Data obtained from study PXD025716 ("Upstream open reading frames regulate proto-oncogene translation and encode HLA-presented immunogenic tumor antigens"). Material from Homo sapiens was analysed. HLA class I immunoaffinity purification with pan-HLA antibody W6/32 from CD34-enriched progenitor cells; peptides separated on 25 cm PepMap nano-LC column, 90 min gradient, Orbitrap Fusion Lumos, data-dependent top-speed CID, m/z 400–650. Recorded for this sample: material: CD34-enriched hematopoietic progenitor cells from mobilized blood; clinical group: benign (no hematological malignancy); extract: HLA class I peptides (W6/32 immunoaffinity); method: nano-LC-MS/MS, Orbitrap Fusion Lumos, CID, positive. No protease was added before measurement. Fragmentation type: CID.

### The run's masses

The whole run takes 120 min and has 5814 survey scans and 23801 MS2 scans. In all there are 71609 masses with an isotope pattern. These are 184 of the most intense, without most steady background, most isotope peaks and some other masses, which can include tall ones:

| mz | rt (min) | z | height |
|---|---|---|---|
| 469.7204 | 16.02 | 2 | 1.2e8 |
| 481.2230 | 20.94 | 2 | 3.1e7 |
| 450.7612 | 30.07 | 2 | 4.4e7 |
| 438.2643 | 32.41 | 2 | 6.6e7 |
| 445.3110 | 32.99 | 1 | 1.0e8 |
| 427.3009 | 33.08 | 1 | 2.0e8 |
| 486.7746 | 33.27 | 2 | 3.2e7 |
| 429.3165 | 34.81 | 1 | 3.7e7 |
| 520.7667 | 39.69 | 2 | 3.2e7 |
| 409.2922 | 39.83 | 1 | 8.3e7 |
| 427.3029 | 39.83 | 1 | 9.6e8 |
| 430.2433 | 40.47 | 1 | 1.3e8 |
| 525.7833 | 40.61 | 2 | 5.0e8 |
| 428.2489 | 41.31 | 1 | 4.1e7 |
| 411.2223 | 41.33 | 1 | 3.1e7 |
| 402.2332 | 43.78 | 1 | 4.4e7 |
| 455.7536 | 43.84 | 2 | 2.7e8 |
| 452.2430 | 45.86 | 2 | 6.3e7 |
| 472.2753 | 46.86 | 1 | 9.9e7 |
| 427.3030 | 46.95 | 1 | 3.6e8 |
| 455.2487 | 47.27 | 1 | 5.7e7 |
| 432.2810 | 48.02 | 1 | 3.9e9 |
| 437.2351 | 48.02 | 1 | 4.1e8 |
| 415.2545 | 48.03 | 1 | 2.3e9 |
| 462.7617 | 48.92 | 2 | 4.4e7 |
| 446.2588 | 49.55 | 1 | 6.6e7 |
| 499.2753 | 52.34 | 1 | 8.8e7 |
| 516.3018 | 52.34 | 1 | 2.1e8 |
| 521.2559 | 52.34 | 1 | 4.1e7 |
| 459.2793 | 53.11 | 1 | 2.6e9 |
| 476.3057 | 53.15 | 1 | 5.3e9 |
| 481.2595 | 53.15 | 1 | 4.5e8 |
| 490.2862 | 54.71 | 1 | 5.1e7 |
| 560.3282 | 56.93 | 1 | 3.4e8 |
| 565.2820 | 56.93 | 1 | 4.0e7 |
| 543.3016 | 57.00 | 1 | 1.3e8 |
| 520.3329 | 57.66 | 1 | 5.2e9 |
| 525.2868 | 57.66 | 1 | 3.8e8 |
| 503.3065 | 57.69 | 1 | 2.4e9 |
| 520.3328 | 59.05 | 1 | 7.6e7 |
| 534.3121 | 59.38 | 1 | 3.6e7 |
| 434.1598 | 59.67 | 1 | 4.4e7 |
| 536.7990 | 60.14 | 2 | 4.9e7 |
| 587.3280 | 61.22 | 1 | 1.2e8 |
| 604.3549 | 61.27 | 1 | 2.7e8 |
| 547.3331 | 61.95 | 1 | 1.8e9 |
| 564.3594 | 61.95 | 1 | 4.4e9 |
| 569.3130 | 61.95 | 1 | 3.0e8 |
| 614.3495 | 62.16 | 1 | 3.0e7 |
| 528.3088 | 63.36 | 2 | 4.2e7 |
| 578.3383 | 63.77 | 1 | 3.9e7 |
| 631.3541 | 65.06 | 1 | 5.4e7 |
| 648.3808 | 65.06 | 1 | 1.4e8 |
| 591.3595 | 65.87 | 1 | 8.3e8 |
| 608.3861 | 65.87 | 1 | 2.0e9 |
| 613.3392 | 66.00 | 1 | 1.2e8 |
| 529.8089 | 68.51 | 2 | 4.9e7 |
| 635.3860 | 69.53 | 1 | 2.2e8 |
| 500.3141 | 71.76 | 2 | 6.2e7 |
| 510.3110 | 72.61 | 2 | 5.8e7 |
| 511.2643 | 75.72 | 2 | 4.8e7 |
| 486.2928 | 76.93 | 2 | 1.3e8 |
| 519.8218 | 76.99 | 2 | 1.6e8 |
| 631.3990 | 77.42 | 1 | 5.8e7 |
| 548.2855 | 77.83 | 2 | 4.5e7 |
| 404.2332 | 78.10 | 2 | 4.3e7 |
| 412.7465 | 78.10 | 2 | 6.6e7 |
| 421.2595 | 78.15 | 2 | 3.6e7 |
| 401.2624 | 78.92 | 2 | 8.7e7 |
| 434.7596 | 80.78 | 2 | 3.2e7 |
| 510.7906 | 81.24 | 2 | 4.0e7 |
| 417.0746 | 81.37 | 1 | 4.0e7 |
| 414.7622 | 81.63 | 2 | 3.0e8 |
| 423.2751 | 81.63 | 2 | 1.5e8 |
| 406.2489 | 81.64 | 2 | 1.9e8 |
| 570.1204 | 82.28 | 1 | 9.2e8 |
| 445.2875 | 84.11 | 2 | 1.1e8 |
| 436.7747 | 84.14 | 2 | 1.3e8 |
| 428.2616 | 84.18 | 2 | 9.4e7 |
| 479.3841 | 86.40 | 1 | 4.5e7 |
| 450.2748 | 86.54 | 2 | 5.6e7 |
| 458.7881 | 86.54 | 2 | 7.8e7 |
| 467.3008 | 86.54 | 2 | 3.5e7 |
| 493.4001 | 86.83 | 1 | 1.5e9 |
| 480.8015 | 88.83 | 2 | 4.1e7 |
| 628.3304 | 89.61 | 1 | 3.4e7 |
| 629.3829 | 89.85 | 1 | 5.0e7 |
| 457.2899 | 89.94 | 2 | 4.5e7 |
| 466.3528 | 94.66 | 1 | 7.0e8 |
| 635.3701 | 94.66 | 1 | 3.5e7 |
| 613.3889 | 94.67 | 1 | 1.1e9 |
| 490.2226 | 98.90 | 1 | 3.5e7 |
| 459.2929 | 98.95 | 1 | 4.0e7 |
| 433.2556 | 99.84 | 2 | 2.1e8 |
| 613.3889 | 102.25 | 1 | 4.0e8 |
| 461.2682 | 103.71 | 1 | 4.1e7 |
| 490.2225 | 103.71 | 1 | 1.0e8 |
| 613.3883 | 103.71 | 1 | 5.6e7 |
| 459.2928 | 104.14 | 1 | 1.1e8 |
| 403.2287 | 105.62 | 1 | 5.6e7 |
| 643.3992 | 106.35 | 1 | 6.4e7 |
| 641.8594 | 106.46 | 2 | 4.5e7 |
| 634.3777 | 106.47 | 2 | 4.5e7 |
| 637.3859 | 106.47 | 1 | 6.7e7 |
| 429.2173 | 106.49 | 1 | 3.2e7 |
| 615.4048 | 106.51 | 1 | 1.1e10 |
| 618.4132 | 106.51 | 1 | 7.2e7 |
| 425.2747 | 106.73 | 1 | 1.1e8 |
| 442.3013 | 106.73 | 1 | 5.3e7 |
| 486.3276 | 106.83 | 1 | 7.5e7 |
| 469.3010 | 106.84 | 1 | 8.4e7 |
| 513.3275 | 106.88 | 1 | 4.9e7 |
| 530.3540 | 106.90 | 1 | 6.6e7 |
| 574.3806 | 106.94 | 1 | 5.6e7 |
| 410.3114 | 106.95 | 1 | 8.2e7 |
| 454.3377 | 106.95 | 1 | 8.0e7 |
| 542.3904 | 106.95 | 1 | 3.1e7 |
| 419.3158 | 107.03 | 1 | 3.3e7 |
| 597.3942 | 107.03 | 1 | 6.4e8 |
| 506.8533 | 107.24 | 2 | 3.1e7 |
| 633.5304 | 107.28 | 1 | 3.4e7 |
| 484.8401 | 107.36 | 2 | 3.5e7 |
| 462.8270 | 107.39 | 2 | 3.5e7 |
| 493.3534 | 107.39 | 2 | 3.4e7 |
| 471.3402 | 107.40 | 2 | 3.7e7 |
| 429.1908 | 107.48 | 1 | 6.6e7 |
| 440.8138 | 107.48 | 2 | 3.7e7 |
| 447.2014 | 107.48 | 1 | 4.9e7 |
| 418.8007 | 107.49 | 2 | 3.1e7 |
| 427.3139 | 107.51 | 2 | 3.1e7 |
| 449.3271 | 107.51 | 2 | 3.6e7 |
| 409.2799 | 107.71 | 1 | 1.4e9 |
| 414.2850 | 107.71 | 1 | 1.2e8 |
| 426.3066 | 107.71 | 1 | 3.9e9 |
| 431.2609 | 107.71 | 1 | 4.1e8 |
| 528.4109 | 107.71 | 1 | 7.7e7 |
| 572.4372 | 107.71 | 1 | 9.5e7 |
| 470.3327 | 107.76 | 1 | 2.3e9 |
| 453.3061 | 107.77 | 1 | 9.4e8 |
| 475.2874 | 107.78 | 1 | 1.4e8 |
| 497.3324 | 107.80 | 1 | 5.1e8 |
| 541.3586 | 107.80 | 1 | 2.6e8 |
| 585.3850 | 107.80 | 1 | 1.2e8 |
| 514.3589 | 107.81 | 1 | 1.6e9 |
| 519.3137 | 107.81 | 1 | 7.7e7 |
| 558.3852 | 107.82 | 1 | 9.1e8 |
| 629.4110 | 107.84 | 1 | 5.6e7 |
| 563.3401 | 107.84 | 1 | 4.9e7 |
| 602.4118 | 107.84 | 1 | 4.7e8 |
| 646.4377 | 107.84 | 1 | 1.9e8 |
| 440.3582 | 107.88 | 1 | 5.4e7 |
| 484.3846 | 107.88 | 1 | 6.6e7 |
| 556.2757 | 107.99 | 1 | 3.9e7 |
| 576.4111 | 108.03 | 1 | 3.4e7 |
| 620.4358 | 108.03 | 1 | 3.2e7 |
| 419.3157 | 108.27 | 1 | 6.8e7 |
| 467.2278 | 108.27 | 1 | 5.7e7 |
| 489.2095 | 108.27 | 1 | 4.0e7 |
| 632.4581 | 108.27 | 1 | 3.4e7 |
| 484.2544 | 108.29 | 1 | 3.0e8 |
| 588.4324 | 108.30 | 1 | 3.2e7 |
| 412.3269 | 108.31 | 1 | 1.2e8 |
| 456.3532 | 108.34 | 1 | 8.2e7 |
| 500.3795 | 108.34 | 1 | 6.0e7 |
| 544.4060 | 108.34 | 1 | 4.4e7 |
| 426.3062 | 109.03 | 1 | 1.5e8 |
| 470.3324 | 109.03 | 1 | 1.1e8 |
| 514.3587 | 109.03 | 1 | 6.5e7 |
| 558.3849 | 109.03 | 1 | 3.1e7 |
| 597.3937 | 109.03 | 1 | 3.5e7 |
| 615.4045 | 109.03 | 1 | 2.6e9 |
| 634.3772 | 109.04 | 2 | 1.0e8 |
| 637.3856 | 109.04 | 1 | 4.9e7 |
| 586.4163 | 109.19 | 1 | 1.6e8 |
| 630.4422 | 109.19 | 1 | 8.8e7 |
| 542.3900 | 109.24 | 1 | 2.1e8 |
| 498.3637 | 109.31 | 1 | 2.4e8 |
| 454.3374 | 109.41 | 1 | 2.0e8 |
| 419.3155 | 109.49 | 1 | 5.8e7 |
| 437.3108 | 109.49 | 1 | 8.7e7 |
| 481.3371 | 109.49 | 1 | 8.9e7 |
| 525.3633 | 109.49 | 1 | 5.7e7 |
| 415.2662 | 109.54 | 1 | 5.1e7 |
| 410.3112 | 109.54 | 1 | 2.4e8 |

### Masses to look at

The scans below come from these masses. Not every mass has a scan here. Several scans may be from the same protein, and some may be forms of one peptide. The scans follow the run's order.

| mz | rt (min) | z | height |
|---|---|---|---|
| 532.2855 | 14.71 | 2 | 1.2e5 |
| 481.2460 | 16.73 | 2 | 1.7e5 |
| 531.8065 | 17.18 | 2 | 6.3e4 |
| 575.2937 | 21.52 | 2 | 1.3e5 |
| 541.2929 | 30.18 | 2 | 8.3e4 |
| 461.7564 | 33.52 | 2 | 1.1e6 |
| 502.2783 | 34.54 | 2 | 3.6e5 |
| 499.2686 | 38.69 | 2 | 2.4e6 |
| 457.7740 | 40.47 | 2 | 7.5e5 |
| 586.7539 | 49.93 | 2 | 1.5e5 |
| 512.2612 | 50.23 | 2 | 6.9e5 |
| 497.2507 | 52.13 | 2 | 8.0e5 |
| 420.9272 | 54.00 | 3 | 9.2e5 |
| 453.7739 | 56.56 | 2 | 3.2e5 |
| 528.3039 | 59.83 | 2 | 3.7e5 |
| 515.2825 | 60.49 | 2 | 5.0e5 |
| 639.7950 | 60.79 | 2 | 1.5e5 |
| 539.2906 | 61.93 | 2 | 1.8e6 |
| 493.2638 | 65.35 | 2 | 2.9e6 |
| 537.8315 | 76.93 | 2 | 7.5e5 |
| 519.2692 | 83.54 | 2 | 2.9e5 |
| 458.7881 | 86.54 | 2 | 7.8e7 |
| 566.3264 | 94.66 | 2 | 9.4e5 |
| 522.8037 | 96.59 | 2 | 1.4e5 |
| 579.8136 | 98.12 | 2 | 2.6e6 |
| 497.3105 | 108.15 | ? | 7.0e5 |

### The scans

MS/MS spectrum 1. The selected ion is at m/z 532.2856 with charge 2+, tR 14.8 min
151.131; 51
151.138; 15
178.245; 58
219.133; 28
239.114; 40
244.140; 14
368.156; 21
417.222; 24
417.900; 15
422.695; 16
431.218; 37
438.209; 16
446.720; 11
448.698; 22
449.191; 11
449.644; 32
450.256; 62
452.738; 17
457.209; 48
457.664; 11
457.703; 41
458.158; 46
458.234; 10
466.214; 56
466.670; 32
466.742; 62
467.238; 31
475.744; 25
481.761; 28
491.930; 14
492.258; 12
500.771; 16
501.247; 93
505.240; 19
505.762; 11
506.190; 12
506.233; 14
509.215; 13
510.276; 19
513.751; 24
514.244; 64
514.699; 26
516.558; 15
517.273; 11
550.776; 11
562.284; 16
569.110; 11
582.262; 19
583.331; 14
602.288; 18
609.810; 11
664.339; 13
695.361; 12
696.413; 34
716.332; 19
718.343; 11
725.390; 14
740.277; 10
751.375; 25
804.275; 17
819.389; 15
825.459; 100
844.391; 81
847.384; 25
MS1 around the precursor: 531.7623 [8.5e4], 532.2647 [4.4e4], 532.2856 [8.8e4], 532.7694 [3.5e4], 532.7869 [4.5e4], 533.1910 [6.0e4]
Potential peptides:
#1 THEIRSHAL - high, 99%
Annotated peaks: 239.11 is b2; 368.16 is b3; 431.22 is b7^2+; 466.74 is b8^2+; 481.76 is y8^2+; 583.33 is y5; 696.41 is y6; 825.46 is y7
Probable co-eluting peptide: SREQTNQSL [z=2] - 219.13 is y2; 244.14 is b2; 562.28 is y5; 602.29 is b5; 716.33 is b6; 819.39 is y7; 844.39 is b7

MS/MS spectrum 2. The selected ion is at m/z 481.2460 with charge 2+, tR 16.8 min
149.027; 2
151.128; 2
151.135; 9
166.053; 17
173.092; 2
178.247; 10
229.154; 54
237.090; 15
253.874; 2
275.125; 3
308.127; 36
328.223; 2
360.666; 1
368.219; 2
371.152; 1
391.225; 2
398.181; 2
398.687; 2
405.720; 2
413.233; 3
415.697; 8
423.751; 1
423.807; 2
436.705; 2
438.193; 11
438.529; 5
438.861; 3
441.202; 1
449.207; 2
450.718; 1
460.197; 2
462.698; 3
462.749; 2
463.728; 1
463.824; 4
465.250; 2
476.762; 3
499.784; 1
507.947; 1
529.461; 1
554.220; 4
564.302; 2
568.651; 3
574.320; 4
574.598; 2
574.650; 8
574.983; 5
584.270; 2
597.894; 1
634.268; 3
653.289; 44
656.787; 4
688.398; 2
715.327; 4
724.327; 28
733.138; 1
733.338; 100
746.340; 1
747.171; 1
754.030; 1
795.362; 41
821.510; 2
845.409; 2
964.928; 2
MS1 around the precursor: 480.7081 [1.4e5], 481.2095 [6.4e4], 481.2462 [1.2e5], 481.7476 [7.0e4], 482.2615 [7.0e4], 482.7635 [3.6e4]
Potential peptides:
#1 HHSGSQVPL - fairly high, 95%
Annotated peaks: 229.15 is y2; 275.13 is b2; 328.22 is y3; 415.70 is b8^2+; 634.27 is b6; 715.33 is b7-18; 733.34 is b7
Probable co-eluting peptide: THEDAVAAM(ox) [z=2] - 166.05 is y1; 237.09 is y2; 308.13 is y3; 554.22 is b5; 653.29 is b6; 724.33 is b7; 795.36 is b8

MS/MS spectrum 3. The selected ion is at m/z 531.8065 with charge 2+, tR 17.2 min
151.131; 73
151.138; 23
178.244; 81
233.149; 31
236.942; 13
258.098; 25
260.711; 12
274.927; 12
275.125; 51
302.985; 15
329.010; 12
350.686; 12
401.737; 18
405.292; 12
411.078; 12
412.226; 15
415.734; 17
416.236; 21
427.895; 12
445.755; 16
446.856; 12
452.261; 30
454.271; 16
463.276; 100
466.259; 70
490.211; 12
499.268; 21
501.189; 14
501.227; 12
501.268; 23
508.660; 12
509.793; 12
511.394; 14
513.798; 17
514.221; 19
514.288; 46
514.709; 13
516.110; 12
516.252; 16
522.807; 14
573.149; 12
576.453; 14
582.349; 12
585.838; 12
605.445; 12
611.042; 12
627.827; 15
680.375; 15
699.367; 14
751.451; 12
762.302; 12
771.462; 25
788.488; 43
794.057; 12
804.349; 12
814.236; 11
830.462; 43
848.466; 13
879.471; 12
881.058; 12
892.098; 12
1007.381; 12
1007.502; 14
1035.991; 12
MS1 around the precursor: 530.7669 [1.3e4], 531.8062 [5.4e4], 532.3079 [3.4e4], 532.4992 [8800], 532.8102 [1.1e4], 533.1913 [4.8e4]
Potential peptides:
#1 HHQSKVITL - high, 99%
Annotated peaks: 233.15 is y2; 275.13 is b2; 415.73 is b7^2+; 454.27 is y8-18^2+; 463.28 is y8^2+; 466.26 is b8^2+; 490.21 is b4; 699.37 is b6-18; 771.46 is y7-17; 788.49 is y7; 830.46 is b7

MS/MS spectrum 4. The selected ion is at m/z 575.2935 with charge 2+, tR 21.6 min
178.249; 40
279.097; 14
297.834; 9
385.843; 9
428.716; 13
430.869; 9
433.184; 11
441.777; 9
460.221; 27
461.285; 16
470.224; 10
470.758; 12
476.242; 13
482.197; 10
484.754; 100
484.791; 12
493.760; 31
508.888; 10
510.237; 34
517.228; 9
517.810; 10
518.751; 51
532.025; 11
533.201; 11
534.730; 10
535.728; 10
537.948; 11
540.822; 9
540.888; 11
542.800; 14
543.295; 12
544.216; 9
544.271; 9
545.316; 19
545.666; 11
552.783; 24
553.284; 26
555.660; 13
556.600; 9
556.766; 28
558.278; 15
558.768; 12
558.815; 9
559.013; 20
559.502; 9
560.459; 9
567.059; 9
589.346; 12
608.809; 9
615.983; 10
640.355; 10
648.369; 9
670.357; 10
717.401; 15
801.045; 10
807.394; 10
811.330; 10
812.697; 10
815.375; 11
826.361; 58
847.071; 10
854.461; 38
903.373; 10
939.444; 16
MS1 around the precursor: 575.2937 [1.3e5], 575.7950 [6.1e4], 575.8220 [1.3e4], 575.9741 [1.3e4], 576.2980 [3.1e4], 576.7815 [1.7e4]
Potential peptides:
#1 LPIHQQHNY - high, 99%
Annotated peaks: 279.10 is y2-17; 433.18 is y3; 461.29 is b4; 470.22 is y7^2+; 476.24 is b8-17^2+; 484.75 is b8^2+; 510.24 is y8-17^2+; 518.75 is y8^2+; 544.22 is y4-17; 589.35 is b5; 717.40 is b6; 826.36 is y6; 854.46 is b7; 939.44 is y7

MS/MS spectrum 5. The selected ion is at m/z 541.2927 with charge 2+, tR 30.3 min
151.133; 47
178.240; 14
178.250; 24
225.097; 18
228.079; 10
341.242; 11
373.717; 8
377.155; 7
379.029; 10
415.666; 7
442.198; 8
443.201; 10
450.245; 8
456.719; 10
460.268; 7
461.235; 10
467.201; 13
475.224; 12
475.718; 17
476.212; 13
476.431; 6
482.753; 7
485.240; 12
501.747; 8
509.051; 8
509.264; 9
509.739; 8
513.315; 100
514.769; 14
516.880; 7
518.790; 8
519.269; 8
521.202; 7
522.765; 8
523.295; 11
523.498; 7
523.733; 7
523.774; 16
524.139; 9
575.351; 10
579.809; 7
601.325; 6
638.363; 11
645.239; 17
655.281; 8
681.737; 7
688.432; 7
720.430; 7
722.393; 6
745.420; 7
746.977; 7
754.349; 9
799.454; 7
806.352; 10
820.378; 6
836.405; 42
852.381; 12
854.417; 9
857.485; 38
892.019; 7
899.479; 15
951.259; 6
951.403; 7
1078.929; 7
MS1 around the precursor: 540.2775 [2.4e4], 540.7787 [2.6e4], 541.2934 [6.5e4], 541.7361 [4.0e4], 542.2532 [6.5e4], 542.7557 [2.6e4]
Potential peptides:
#1 SHHDFLVKV - fairly high, 90%
Annotated peaks: 225.10 is b2; 482.75 is b8^2+; 720.43 is y6; 836.41 is b7; 857.49 is y7

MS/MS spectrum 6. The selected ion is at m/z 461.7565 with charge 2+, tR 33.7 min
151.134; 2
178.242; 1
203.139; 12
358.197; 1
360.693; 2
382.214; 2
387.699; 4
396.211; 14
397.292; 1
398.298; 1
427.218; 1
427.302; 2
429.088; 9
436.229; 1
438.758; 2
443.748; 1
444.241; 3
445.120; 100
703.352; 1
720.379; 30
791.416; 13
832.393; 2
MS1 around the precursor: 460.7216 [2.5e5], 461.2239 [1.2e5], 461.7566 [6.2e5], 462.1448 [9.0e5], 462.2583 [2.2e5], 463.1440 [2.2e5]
Potential peptides:
#1 AHVQNGIAL - fairly high, 85%
Annotated peaks: 203.14 is y2; 360.69 is b7^2+; 387.70 is b8-17^2+; 396.21 is b8^2+; 436.23 is b4; 703.35 is b7-17; 720.38 is b7; 791.42 is b8

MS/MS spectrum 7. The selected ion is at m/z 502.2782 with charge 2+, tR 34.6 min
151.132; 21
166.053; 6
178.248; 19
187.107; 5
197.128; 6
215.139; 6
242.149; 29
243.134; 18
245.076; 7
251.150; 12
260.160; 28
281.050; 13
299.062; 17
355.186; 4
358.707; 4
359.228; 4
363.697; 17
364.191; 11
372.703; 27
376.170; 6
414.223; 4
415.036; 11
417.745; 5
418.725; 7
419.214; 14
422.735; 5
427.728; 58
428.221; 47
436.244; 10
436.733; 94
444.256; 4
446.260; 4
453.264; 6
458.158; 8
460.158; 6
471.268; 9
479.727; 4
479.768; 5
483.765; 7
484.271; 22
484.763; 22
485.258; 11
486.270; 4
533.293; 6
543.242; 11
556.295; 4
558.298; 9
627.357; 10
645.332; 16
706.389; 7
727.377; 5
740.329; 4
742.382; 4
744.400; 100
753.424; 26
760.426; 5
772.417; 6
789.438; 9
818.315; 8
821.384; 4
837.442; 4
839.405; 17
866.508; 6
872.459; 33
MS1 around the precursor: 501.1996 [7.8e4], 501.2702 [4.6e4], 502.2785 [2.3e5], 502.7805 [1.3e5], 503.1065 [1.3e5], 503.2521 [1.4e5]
Potential peptides:
#1 SRLNSSVQL - high, 99%
Annotated peaks: 187.11 is SV internal; 242.15 is y2-18; 243.13 is y2-17; 260.16 is y2; 359.23 is y3; 363.70 is b7-18^2+; 364.19 is b7-17^2+; 372.70 is b7^2+; 427.73 is b8-18^2+; 428.22 is b8-17^2+; 436.73 is b8^2+; 446.26 is y4; 471.27 is b4; 533.29 is y5; 558.30 is b5; 645.33 is b6; 727.38 is b7-17; 744.40 is b7; 760.43 is y7; 872.46 is b8

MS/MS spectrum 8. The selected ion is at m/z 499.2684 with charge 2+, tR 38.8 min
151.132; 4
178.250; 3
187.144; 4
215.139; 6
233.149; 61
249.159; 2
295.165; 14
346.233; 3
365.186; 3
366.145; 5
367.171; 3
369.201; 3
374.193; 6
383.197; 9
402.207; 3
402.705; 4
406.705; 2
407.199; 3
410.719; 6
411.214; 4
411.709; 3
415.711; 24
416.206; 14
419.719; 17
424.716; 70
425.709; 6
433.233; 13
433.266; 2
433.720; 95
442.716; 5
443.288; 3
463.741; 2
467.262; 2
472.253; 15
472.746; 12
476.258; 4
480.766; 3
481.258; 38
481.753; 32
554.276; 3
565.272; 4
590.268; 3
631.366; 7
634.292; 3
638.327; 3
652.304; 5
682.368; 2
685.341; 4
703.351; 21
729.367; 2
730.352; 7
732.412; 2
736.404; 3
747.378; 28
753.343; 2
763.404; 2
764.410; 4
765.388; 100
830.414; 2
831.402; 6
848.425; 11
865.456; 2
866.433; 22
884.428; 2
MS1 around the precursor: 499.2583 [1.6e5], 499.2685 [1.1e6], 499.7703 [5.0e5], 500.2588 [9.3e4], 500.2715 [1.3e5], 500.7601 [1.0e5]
Potential peptides:
#1 QHTPTSITL - high, 99%
Annotated peaks: 215.14 is y2-18; 233.15 is y2; 346.23 is y3; 367.17 is b3; 374.19 is b7-18^2+; 383.20 is b7^2+; 424.72 is b8-18^2+; 433.27 is y4; 433.72 is b8^2+; 565.27 is b5; 631.37 is y6; 634.29 is b6-18; 652.30 is b6; 732.41 is y7; 747.38 is b7-18; 765.39 is b7; 848.43 is b8-18; 866.43 is b8

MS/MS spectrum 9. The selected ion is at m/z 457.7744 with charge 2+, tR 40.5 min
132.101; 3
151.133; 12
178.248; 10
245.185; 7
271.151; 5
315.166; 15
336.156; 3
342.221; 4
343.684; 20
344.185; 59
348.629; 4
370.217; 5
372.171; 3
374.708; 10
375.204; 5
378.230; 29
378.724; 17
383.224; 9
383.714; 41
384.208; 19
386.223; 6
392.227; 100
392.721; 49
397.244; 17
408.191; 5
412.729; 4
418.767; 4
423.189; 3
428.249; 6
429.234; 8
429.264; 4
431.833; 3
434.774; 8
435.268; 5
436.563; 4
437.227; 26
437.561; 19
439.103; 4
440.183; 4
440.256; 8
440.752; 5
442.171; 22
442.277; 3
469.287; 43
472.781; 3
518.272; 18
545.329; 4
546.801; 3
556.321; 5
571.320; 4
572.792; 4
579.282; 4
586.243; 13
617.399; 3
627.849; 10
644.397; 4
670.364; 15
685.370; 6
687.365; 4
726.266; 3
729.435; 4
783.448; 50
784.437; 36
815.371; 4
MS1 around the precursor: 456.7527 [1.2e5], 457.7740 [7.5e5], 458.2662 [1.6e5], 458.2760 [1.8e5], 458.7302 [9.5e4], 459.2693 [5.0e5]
Potential peptides:
#1 NRVVSNLL - high, 99%
Annotated peaks: 132.10 is y1; 245.19 is y2; 271.15 is b2; 315.17 is SNL internal; 342.22 is a3; 370.22 is b3; 383.22 is b7-18^2+; 383.71 is b7-17^2+; 392.23 is b7^2+; 428.25 is y4-18; 429.23 is y4-17; 442.28 is RVVS internal; 469.29 is b4; 545.33 is y5; 556.32 is b5; 644.40 is y6; 670.36 is b6; 783.45 is b7

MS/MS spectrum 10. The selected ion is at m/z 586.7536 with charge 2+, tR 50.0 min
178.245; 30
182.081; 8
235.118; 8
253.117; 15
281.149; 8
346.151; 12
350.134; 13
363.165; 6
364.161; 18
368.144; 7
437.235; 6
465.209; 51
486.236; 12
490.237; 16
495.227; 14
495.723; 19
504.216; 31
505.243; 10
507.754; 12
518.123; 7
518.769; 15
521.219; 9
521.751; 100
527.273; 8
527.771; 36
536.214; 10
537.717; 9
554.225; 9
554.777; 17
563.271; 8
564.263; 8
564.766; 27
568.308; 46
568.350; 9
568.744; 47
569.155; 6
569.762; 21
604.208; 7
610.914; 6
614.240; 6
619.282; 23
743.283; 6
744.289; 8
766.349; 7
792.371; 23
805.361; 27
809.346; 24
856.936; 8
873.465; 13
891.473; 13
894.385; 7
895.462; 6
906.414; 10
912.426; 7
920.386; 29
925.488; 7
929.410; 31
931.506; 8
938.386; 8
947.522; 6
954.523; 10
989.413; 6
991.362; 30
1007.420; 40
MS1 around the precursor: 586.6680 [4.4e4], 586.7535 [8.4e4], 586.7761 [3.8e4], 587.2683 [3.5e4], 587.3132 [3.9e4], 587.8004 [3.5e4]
Potential peptides:
#1 HPEPGTWDSF - high, 99%
Annotated peaks: 235.12 is b2; 253.12 is y2; 346.15 is b3-18; 350.13 is y3-18; 364.16 is b3; 368.14 is y3; 504.22 is b9^2+; 536.21 is y4-18; 554.23 is y4; 619.28 is b6; 805.36 is b7; 809.35 is y7; 920.39 is b8; 938.39 is y8; 989.41 is b9-18; 1007.42 is b9

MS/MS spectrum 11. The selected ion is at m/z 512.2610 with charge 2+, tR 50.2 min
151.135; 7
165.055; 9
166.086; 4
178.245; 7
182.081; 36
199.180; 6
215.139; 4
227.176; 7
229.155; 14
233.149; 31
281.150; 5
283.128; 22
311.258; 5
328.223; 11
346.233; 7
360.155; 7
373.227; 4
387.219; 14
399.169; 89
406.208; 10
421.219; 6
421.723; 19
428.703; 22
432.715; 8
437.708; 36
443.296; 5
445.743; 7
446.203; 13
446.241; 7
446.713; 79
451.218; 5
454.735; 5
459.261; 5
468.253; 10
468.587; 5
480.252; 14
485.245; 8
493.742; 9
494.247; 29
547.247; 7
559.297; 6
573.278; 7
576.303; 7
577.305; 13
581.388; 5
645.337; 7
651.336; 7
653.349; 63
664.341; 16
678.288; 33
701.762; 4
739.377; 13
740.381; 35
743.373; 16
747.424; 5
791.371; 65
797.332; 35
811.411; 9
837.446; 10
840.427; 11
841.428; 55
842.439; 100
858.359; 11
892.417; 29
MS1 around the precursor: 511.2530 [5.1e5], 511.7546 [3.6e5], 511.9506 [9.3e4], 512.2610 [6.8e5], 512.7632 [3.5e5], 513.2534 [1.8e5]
Potential peptides:
#1 DRSSTMLTL - high, 99%
Annotated peaks: 215.14 is y2-18; 233.15 is y2; 328.22 is y3-18; 346.23 is y3; 437.71 is b8-18^2+; 445.74 is y8-18^2+; 446.20 is b4; 446.24 is y8-18^2+ isotope; 446.71 is b8^2+; 459.26 is y4-18; 547.25 is b5; 678.29 is b6; 791.37 is b7; 892.42 is b8

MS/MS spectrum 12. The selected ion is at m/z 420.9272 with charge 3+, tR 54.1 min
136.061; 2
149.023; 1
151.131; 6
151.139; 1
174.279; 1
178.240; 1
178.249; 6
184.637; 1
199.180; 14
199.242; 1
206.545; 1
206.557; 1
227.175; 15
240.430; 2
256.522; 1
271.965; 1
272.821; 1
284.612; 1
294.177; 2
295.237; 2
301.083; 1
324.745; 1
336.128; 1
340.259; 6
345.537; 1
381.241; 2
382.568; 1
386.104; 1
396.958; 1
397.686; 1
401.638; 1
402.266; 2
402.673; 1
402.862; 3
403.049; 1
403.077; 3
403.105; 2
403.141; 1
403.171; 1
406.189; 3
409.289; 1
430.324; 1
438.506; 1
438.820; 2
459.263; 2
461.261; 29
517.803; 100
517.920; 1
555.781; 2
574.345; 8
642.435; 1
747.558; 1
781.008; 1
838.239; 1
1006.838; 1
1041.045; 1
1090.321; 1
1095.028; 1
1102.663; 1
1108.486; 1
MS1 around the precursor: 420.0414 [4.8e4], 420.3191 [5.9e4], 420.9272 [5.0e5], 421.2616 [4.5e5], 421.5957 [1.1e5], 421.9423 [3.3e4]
Potential peptides:
#1 LLLILLCM(ox)SLL - very low, 20%
#2 ILIAYRDRLK - very low, 5%
Another sequence also explains some of the peaks.
Annotated peaks for the first candidate: 199.18 is a2; 227.18 is b2; 340.26 is b3; 345.54 is y9^3+

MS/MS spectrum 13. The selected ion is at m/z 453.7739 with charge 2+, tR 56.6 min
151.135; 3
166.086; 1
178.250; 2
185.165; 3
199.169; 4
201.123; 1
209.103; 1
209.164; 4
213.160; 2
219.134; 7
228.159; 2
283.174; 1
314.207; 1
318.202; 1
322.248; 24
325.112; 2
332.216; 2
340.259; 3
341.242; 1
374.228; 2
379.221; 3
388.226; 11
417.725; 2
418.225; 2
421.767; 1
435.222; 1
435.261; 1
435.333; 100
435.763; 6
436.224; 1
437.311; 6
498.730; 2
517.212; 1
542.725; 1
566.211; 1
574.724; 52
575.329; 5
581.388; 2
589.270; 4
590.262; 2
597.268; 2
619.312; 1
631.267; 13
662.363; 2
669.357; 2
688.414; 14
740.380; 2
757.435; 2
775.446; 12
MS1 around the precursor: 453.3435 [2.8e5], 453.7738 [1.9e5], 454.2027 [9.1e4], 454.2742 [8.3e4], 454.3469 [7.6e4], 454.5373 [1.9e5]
Potential peptides:
#1 AHIGPVLSL - high, 99%
Annotated peaks: 201.12 is y2-18; 209.10 is b2; 219.13 is y2; 314.21 is y3-18; 332.22 is y3; 379.22 is b8-18^2+; 388.23 is b8^2+; 575.33 is b6; 688.41 is b7; 757.44 is b8-18; 775.45 is b8

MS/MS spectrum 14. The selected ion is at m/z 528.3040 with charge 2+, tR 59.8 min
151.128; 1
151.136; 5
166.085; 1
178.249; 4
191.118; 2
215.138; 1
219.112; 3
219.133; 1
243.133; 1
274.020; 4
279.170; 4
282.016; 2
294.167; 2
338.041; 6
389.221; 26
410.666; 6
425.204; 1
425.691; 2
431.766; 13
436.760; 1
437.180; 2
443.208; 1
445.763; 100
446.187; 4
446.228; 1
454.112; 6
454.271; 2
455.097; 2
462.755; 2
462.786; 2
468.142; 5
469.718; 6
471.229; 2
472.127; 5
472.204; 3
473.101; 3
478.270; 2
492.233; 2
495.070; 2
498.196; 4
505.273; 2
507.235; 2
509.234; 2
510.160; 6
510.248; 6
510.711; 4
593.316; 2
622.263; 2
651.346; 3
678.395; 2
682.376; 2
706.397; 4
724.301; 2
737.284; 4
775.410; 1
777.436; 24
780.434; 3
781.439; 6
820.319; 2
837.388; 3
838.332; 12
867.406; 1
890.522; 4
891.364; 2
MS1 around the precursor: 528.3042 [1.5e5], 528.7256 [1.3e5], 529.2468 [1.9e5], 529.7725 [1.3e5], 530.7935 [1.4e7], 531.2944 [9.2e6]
Potential peptides:
#1 HREGLLAIF - high, 99%
Annotated peaks: 166.09 is y1; 279.17 is y2; 294.17 is b2; 389.22 is b7^2+; 436.76 is b8-18^2+; 445.76 is b8^2+; 593.32 is b5; 706.40 is b6; 777.44 is b7; 890.52 is b8

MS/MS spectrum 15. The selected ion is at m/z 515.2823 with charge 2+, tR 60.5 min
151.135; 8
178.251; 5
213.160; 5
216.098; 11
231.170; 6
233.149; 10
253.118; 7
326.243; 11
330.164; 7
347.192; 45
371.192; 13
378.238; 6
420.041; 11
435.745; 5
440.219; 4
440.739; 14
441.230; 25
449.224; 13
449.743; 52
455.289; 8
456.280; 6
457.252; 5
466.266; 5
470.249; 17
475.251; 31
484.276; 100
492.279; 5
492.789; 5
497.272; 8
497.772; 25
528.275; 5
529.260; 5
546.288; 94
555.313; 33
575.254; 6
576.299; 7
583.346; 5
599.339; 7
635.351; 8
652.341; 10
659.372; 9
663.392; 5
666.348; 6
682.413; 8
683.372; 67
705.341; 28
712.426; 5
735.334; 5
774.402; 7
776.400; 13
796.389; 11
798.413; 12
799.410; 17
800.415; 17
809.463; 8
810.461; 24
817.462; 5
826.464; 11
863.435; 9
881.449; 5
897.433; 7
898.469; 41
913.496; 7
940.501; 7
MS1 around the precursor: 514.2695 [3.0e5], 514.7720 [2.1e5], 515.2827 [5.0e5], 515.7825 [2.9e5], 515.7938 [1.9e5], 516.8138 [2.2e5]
Potential peptides:
#1 ALADIAQSQL - high, 99%
Annotated peaks: 216.10 is QS internal; 330.16 is y3-17; 347.19 is y3; 371.19 is b4; 456.28 is a5; 466.27 is b5-18; 475.25 is y4; 484.28 is b5; 528.28 is y5-18; 529.26 is y5-17; 546.29 is y5; 555.31 is b6; 659.37 is y6; 666.35 is b7-17; 683.37 is b7; 774.40 is y7; 898.47 is b9; 940.50 is y9-18
Probable co-eluting peptide: VLIEGSINSV [z=2] - 213.16 is b2; 326.24 is b3; 455.29 is b4; 576.30 is y6; 599.34 is b6; 705.34 is y7; 712.43 is b7; 826.46 is b8; 913.50 is b9

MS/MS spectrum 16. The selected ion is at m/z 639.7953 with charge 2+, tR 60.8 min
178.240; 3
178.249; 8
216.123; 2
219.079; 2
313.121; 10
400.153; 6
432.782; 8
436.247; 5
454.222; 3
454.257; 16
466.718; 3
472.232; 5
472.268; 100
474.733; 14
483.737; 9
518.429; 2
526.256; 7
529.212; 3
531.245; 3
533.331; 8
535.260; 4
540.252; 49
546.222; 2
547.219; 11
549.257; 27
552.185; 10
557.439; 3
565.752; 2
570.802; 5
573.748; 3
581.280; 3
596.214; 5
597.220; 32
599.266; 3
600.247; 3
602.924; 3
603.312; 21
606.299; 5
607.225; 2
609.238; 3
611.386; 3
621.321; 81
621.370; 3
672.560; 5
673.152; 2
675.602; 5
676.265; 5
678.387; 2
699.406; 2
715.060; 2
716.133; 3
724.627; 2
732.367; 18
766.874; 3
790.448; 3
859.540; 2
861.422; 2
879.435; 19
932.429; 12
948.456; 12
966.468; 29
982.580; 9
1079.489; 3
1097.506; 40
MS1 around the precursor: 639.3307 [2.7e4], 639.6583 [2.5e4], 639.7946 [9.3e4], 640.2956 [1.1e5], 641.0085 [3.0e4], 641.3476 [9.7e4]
Potential peptides:
#1 HPPTGLEFSMY - high, 99%
Annotated peaks: 313.12 is y2; 400.15 is y3; 472.23 is b5-18; 474.73 is b9-18^2+; 483.74 is b9^2+; 529.21 is y4-18; 540.25 is b10-18^2+; 547.22 is y4; 549.26 is b10^2+; 676.27 is y5; 732.37 is b7; 861.42 is b8-18; 879.44 is b8; 948.46 is b9-18; 966.47 is b9; 1079.49 is b10-18; 1097.51 is b10

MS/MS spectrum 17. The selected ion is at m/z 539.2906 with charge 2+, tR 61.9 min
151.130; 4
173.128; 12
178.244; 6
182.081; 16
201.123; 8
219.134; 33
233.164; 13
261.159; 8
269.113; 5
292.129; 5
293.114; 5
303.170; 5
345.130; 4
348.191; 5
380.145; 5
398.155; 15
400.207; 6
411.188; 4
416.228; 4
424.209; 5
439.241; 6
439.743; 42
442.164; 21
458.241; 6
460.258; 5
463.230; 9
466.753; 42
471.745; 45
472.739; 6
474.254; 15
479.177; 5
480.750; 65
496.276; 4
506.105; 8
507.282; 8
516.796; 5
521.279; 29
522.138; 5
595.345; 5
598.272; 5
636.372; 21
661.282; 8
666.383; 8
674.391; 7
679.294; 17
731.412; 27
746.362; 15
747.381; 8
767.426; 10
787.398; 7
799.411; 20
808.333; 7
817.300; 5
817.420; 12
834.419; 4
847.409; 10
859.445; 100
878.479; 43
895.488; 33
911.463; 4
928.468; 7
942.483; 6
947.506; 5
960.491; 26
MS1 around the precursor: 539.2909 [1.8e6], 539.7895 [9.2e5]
Potential peptides:
#1 FLSHNFLTV - high, 99%
Annotated peaks: 201.12 is y2-18; 219.13 is y2; 233.16 is a2; 261.16 is b2; 348.19 is b3; 400.21 is y7-18^2+; 471.75 is b8-18^2+; 480.75 is b8^2+; 746.36 is b6; 799.41 is y7-18; 817.42 is y7; 859.45 is b7; 942.48 is b8-18; 960.49 is b8
Probable co-eluting peptide: LPIGDVATQY [z=2] - 182.08 is y1; 411.19 is y3; 496.28 is b5; 595.35 is b6; 666.38 is b7; 767.43 is b8; 895.49 is b9

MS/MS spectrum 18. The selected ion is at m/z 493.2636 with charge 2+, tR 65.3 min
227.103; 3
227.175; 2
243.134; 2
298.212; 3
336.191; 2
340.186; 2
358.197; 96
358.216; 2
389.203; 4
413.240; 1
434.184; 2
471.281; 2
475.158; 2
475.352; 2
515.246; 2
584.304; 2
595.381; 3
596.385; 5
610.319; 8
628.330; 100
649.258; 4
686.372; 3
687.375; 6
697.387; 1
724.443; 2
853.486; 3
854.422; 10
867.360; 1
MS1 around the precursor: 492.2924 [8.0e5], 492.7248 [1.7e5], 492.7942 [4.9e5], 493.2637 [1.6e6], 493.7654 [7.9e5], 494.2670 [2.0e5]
Potential peptides:
#1 TEGINLPEL - low, 55%
#2 ALSQDIPEI - very low, 25%
#3 IQGSELPEL - very low, 10%
Another sequence also explains some of the peaks.
Annotated peaks for the first candidate: 227.10 is PE internal; 243.13 is y2-18; 340.19 is y3-18; 358.20 is y3; 471.28 is y4; 515.25 is b5; 610.32 is b6-18; 628.33 is b6; 854.42 is b8

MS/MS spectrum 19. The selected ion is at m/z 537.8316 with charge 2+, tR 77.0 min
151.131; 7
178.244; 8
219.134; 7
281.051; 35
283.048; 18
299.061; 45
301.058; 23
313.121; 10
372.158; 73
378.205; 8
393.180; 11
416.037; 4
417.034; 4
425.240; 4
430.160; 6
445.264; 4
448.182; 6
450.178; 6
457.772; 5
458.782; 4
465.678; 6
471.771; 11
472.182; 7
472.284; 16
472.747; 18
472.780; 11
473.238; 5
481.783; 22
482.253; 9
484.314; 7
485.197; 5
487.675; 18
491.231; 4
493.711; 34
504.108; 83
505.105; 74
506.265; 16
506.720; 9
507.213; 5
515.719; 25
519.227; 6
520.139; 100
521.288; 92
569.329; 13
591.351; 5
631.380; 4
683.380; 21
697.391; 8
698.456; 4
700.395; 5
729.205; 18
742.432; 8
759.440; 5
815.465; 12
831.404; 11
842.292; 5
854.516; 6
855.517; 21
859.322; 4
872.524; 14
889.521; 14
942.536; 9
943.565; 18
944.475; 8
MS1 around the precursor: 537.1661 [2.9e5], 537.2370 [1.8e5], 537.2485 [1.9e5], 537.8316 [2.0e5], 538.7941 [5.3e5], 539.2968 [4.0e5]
Potential peptides:
#1 KLLEFQLAL - medium, 75%
Annotated peaks: 472.28 is b8^2+; 484.31 is b4; 591.35 is y5; 631.38 is b5; 759.44 is b6; 815.47 is y7-18; 854.52 is b7-18; 872.52 is b7; 943.57 is b8

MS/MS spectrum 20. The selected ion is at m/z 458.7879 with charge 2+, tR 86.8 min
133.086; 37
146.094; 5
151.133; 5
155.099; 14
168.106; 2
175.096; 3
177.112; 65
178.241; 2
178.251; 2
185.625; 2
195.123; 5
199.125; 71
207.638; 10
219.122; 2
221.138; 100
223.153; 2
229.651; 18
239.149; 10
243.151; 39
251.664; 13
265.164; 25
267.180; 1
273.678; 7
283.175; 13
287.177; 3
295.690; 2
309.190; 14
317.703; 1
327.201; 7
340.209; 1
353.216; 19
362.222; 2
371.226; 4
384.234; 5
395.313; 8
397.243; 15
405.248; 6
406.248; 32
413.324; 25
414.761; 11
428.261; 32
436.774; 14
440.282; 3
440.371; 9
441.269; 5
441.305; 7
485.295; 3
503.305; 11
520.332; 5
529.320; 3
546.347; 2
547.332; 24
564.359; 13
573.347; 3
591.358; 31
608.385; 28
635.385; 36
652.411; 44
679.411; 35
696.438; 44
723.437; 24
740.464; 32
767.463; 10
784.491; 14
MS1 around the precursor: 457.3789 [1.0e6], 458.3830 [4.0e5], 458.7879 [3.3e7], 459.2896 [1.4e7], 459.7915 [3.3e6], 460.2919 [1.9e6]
Potential peptides: no reliable match

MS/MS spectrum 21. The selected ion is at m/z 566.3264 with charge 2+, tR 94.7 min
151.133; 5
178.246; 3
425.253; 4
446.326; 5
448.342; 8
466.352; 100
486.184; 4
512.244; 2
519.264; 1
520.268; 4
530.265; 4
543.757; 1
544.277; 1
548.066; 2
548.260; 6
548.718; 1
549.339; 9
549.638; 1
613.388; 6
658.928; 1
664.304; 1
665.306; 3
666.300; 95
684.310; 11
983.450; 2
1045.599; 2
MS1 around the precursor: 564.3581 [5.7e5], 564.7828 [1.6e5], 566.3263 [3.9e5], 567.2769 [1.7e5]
Potential peptides: unidentified

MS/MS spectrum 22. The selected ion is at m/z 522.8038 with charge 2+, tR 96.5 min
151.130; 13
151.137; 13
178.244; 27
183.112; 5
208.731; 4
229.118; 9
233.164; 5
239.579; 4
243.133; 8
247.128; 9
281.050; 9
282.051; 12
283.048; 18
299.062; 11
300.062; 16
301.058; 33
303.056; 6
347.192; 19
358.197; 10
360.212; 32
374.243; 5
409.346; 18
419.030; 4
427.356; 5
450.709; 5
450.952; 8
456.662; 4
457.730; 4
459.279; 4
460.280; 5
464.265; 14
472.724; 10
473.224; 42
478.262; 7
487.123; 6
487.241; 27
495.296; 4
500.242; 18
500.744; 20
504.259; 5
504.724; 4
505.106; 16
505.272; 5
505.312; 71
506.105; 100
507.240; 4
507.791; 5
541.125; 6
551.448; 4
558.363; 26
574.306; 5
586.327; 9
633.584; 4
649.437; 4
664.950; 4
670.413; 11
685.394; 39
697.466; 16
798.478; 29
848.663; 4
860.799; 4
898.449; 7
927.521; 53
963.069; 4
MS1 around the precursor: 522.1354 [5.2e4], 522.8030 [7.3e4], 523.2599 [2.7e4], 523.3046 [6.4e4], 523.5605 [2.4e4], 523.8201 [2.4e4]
Potential peptides:
#1 ILIMDVIEV - high, 99%
Annotated peaks: 229.12 is y2-18; 247.13 is y2; 360.21 is y3; 459.28 is y4; 574.31 is y5; 586.33 is b5; 685.39 is b6; 798.48 is b7; 927.52 is b8

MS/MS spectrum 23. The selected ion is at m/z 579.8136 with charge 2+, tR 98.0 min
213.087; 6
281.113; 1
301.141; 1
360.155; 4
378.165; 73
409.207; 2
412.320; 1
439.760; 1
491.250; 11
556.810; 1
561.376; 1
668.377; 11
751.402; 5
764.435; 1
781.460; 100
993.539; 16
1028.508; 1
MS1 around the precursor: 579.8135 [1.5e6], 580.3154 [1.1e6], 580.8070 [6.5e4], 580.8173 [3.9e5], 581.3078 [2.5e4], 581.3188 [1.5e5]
Potential peptides:
#1 IPFPNVLPDF - fairly high, 90%
Annotated peaks: 213.09 is PD internal; 281.11 is y2; 360.16 is y3-18; 378.17 is y3; 491.25 is y4; 668.38 is b6; 764.44 is b7-17; 781.46 is b7; 993.54 is b9; 1028.51 is y9-17

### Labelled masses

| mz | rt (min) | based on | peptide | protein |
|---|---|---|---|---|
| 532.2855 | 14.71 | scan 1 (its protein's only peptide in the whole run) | THEIRSHAL | ZNF101 (rests on one peptide) |
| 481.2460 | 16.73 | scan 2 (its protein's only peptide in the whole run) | HHSGSQVPL | RNASE2 (rests on one peptide) |
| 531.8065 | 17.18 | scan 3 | HHQSKVITL | CPSF1 |
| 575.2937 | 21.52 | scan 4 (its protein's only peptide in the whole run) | LPIHQQHNY | MYCN (rests on one peptide) |
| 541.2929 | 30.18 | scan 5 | SHHDFLVKV | ARMCX3 |
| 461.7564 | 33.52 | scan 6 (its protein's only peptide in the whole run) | AHVQNGIAL | RAB3GAP2 (rests on one peptide) |
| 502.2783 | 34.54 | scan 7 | SRLNSSVQL | ARMCX3 |
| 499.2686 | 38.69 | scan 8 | QHTPTSITL | KMT2E (or a close relative) |
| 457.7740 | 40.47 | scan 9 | NRVVSNLL | ARL6IP5 |
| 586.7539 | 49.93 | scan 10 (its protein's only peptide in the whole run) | HPEPGTWDSF | SULT1A1 (or a close relative) (rests on one peptide) |
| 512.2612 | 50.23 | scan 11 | DRSSTMLTL | KMT2E |
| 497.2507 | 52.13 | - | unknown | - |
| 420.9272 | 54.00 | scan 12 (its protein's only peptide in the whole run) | LLLILLCM(ox)SLL (only a guess) | CYP4Z1 (or a close relative), if the peptide is right (rests on one peptide) |
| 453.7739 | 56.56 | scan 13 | AHIGPVLSL | STRN3 |
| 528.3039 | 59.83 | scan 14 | HREGLLAIF | JUP (or a close relative) |
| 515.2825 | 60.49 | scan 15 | ALADIAQSQL | MED21 |
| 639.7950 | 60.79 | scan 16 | HPPTGLEFSMY | CPSF1 |
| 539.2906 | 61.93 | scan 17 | FLSHNFLTV | TNS3 |
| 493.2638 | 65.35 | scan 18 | TEGINLPEL (uncertain) | - |
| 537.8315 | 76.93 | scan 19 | KLLEFQLAL (uncertain) | - |
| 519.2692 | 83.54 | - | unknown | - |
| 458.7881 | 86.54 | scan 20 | likely a PEG-type polymer or detergent, one of a series with steps of C2H4O | - |
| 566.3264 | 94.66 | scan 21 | unknown | - |
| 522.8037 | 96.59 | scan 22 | ILIMDVIEV | CPSF1 |
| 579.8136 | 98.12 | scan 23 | IPFPNVLPDF | TNS3 |
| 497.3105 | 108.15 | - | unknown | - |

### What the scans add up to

- Scans 3, 16 and 22: 3 peptides of Cleavage and polyadenylation specificity factor subunit 1 (CPSF1, Q10570). These scans cover residues 9-19, 690-698 and 1139-1147 of its 1443 residues.
- Scans 5 and 7: 2 peptides of Armadillo repeat-containing X-linked protein 3 (ARMCX3, Q9UH62). These scans cover residues 214-222 and 352-360 of its 379 residues.
- Scans 8 and 11: 2 peptides of Inactive histone-lysine N-methyltransferase 2E (KMT2E, Q8IZD2). These scans cover residues 207-215 and 971-979 of its 1858 residues. 1 of the peptides could also come from a close relative.
- Scans 17 and 23: 2 peptides of Tensin-3 (TNS3, Q68CZ2). These scans cover residues 1065-1073 and 1132-1141 of its 1445 residues.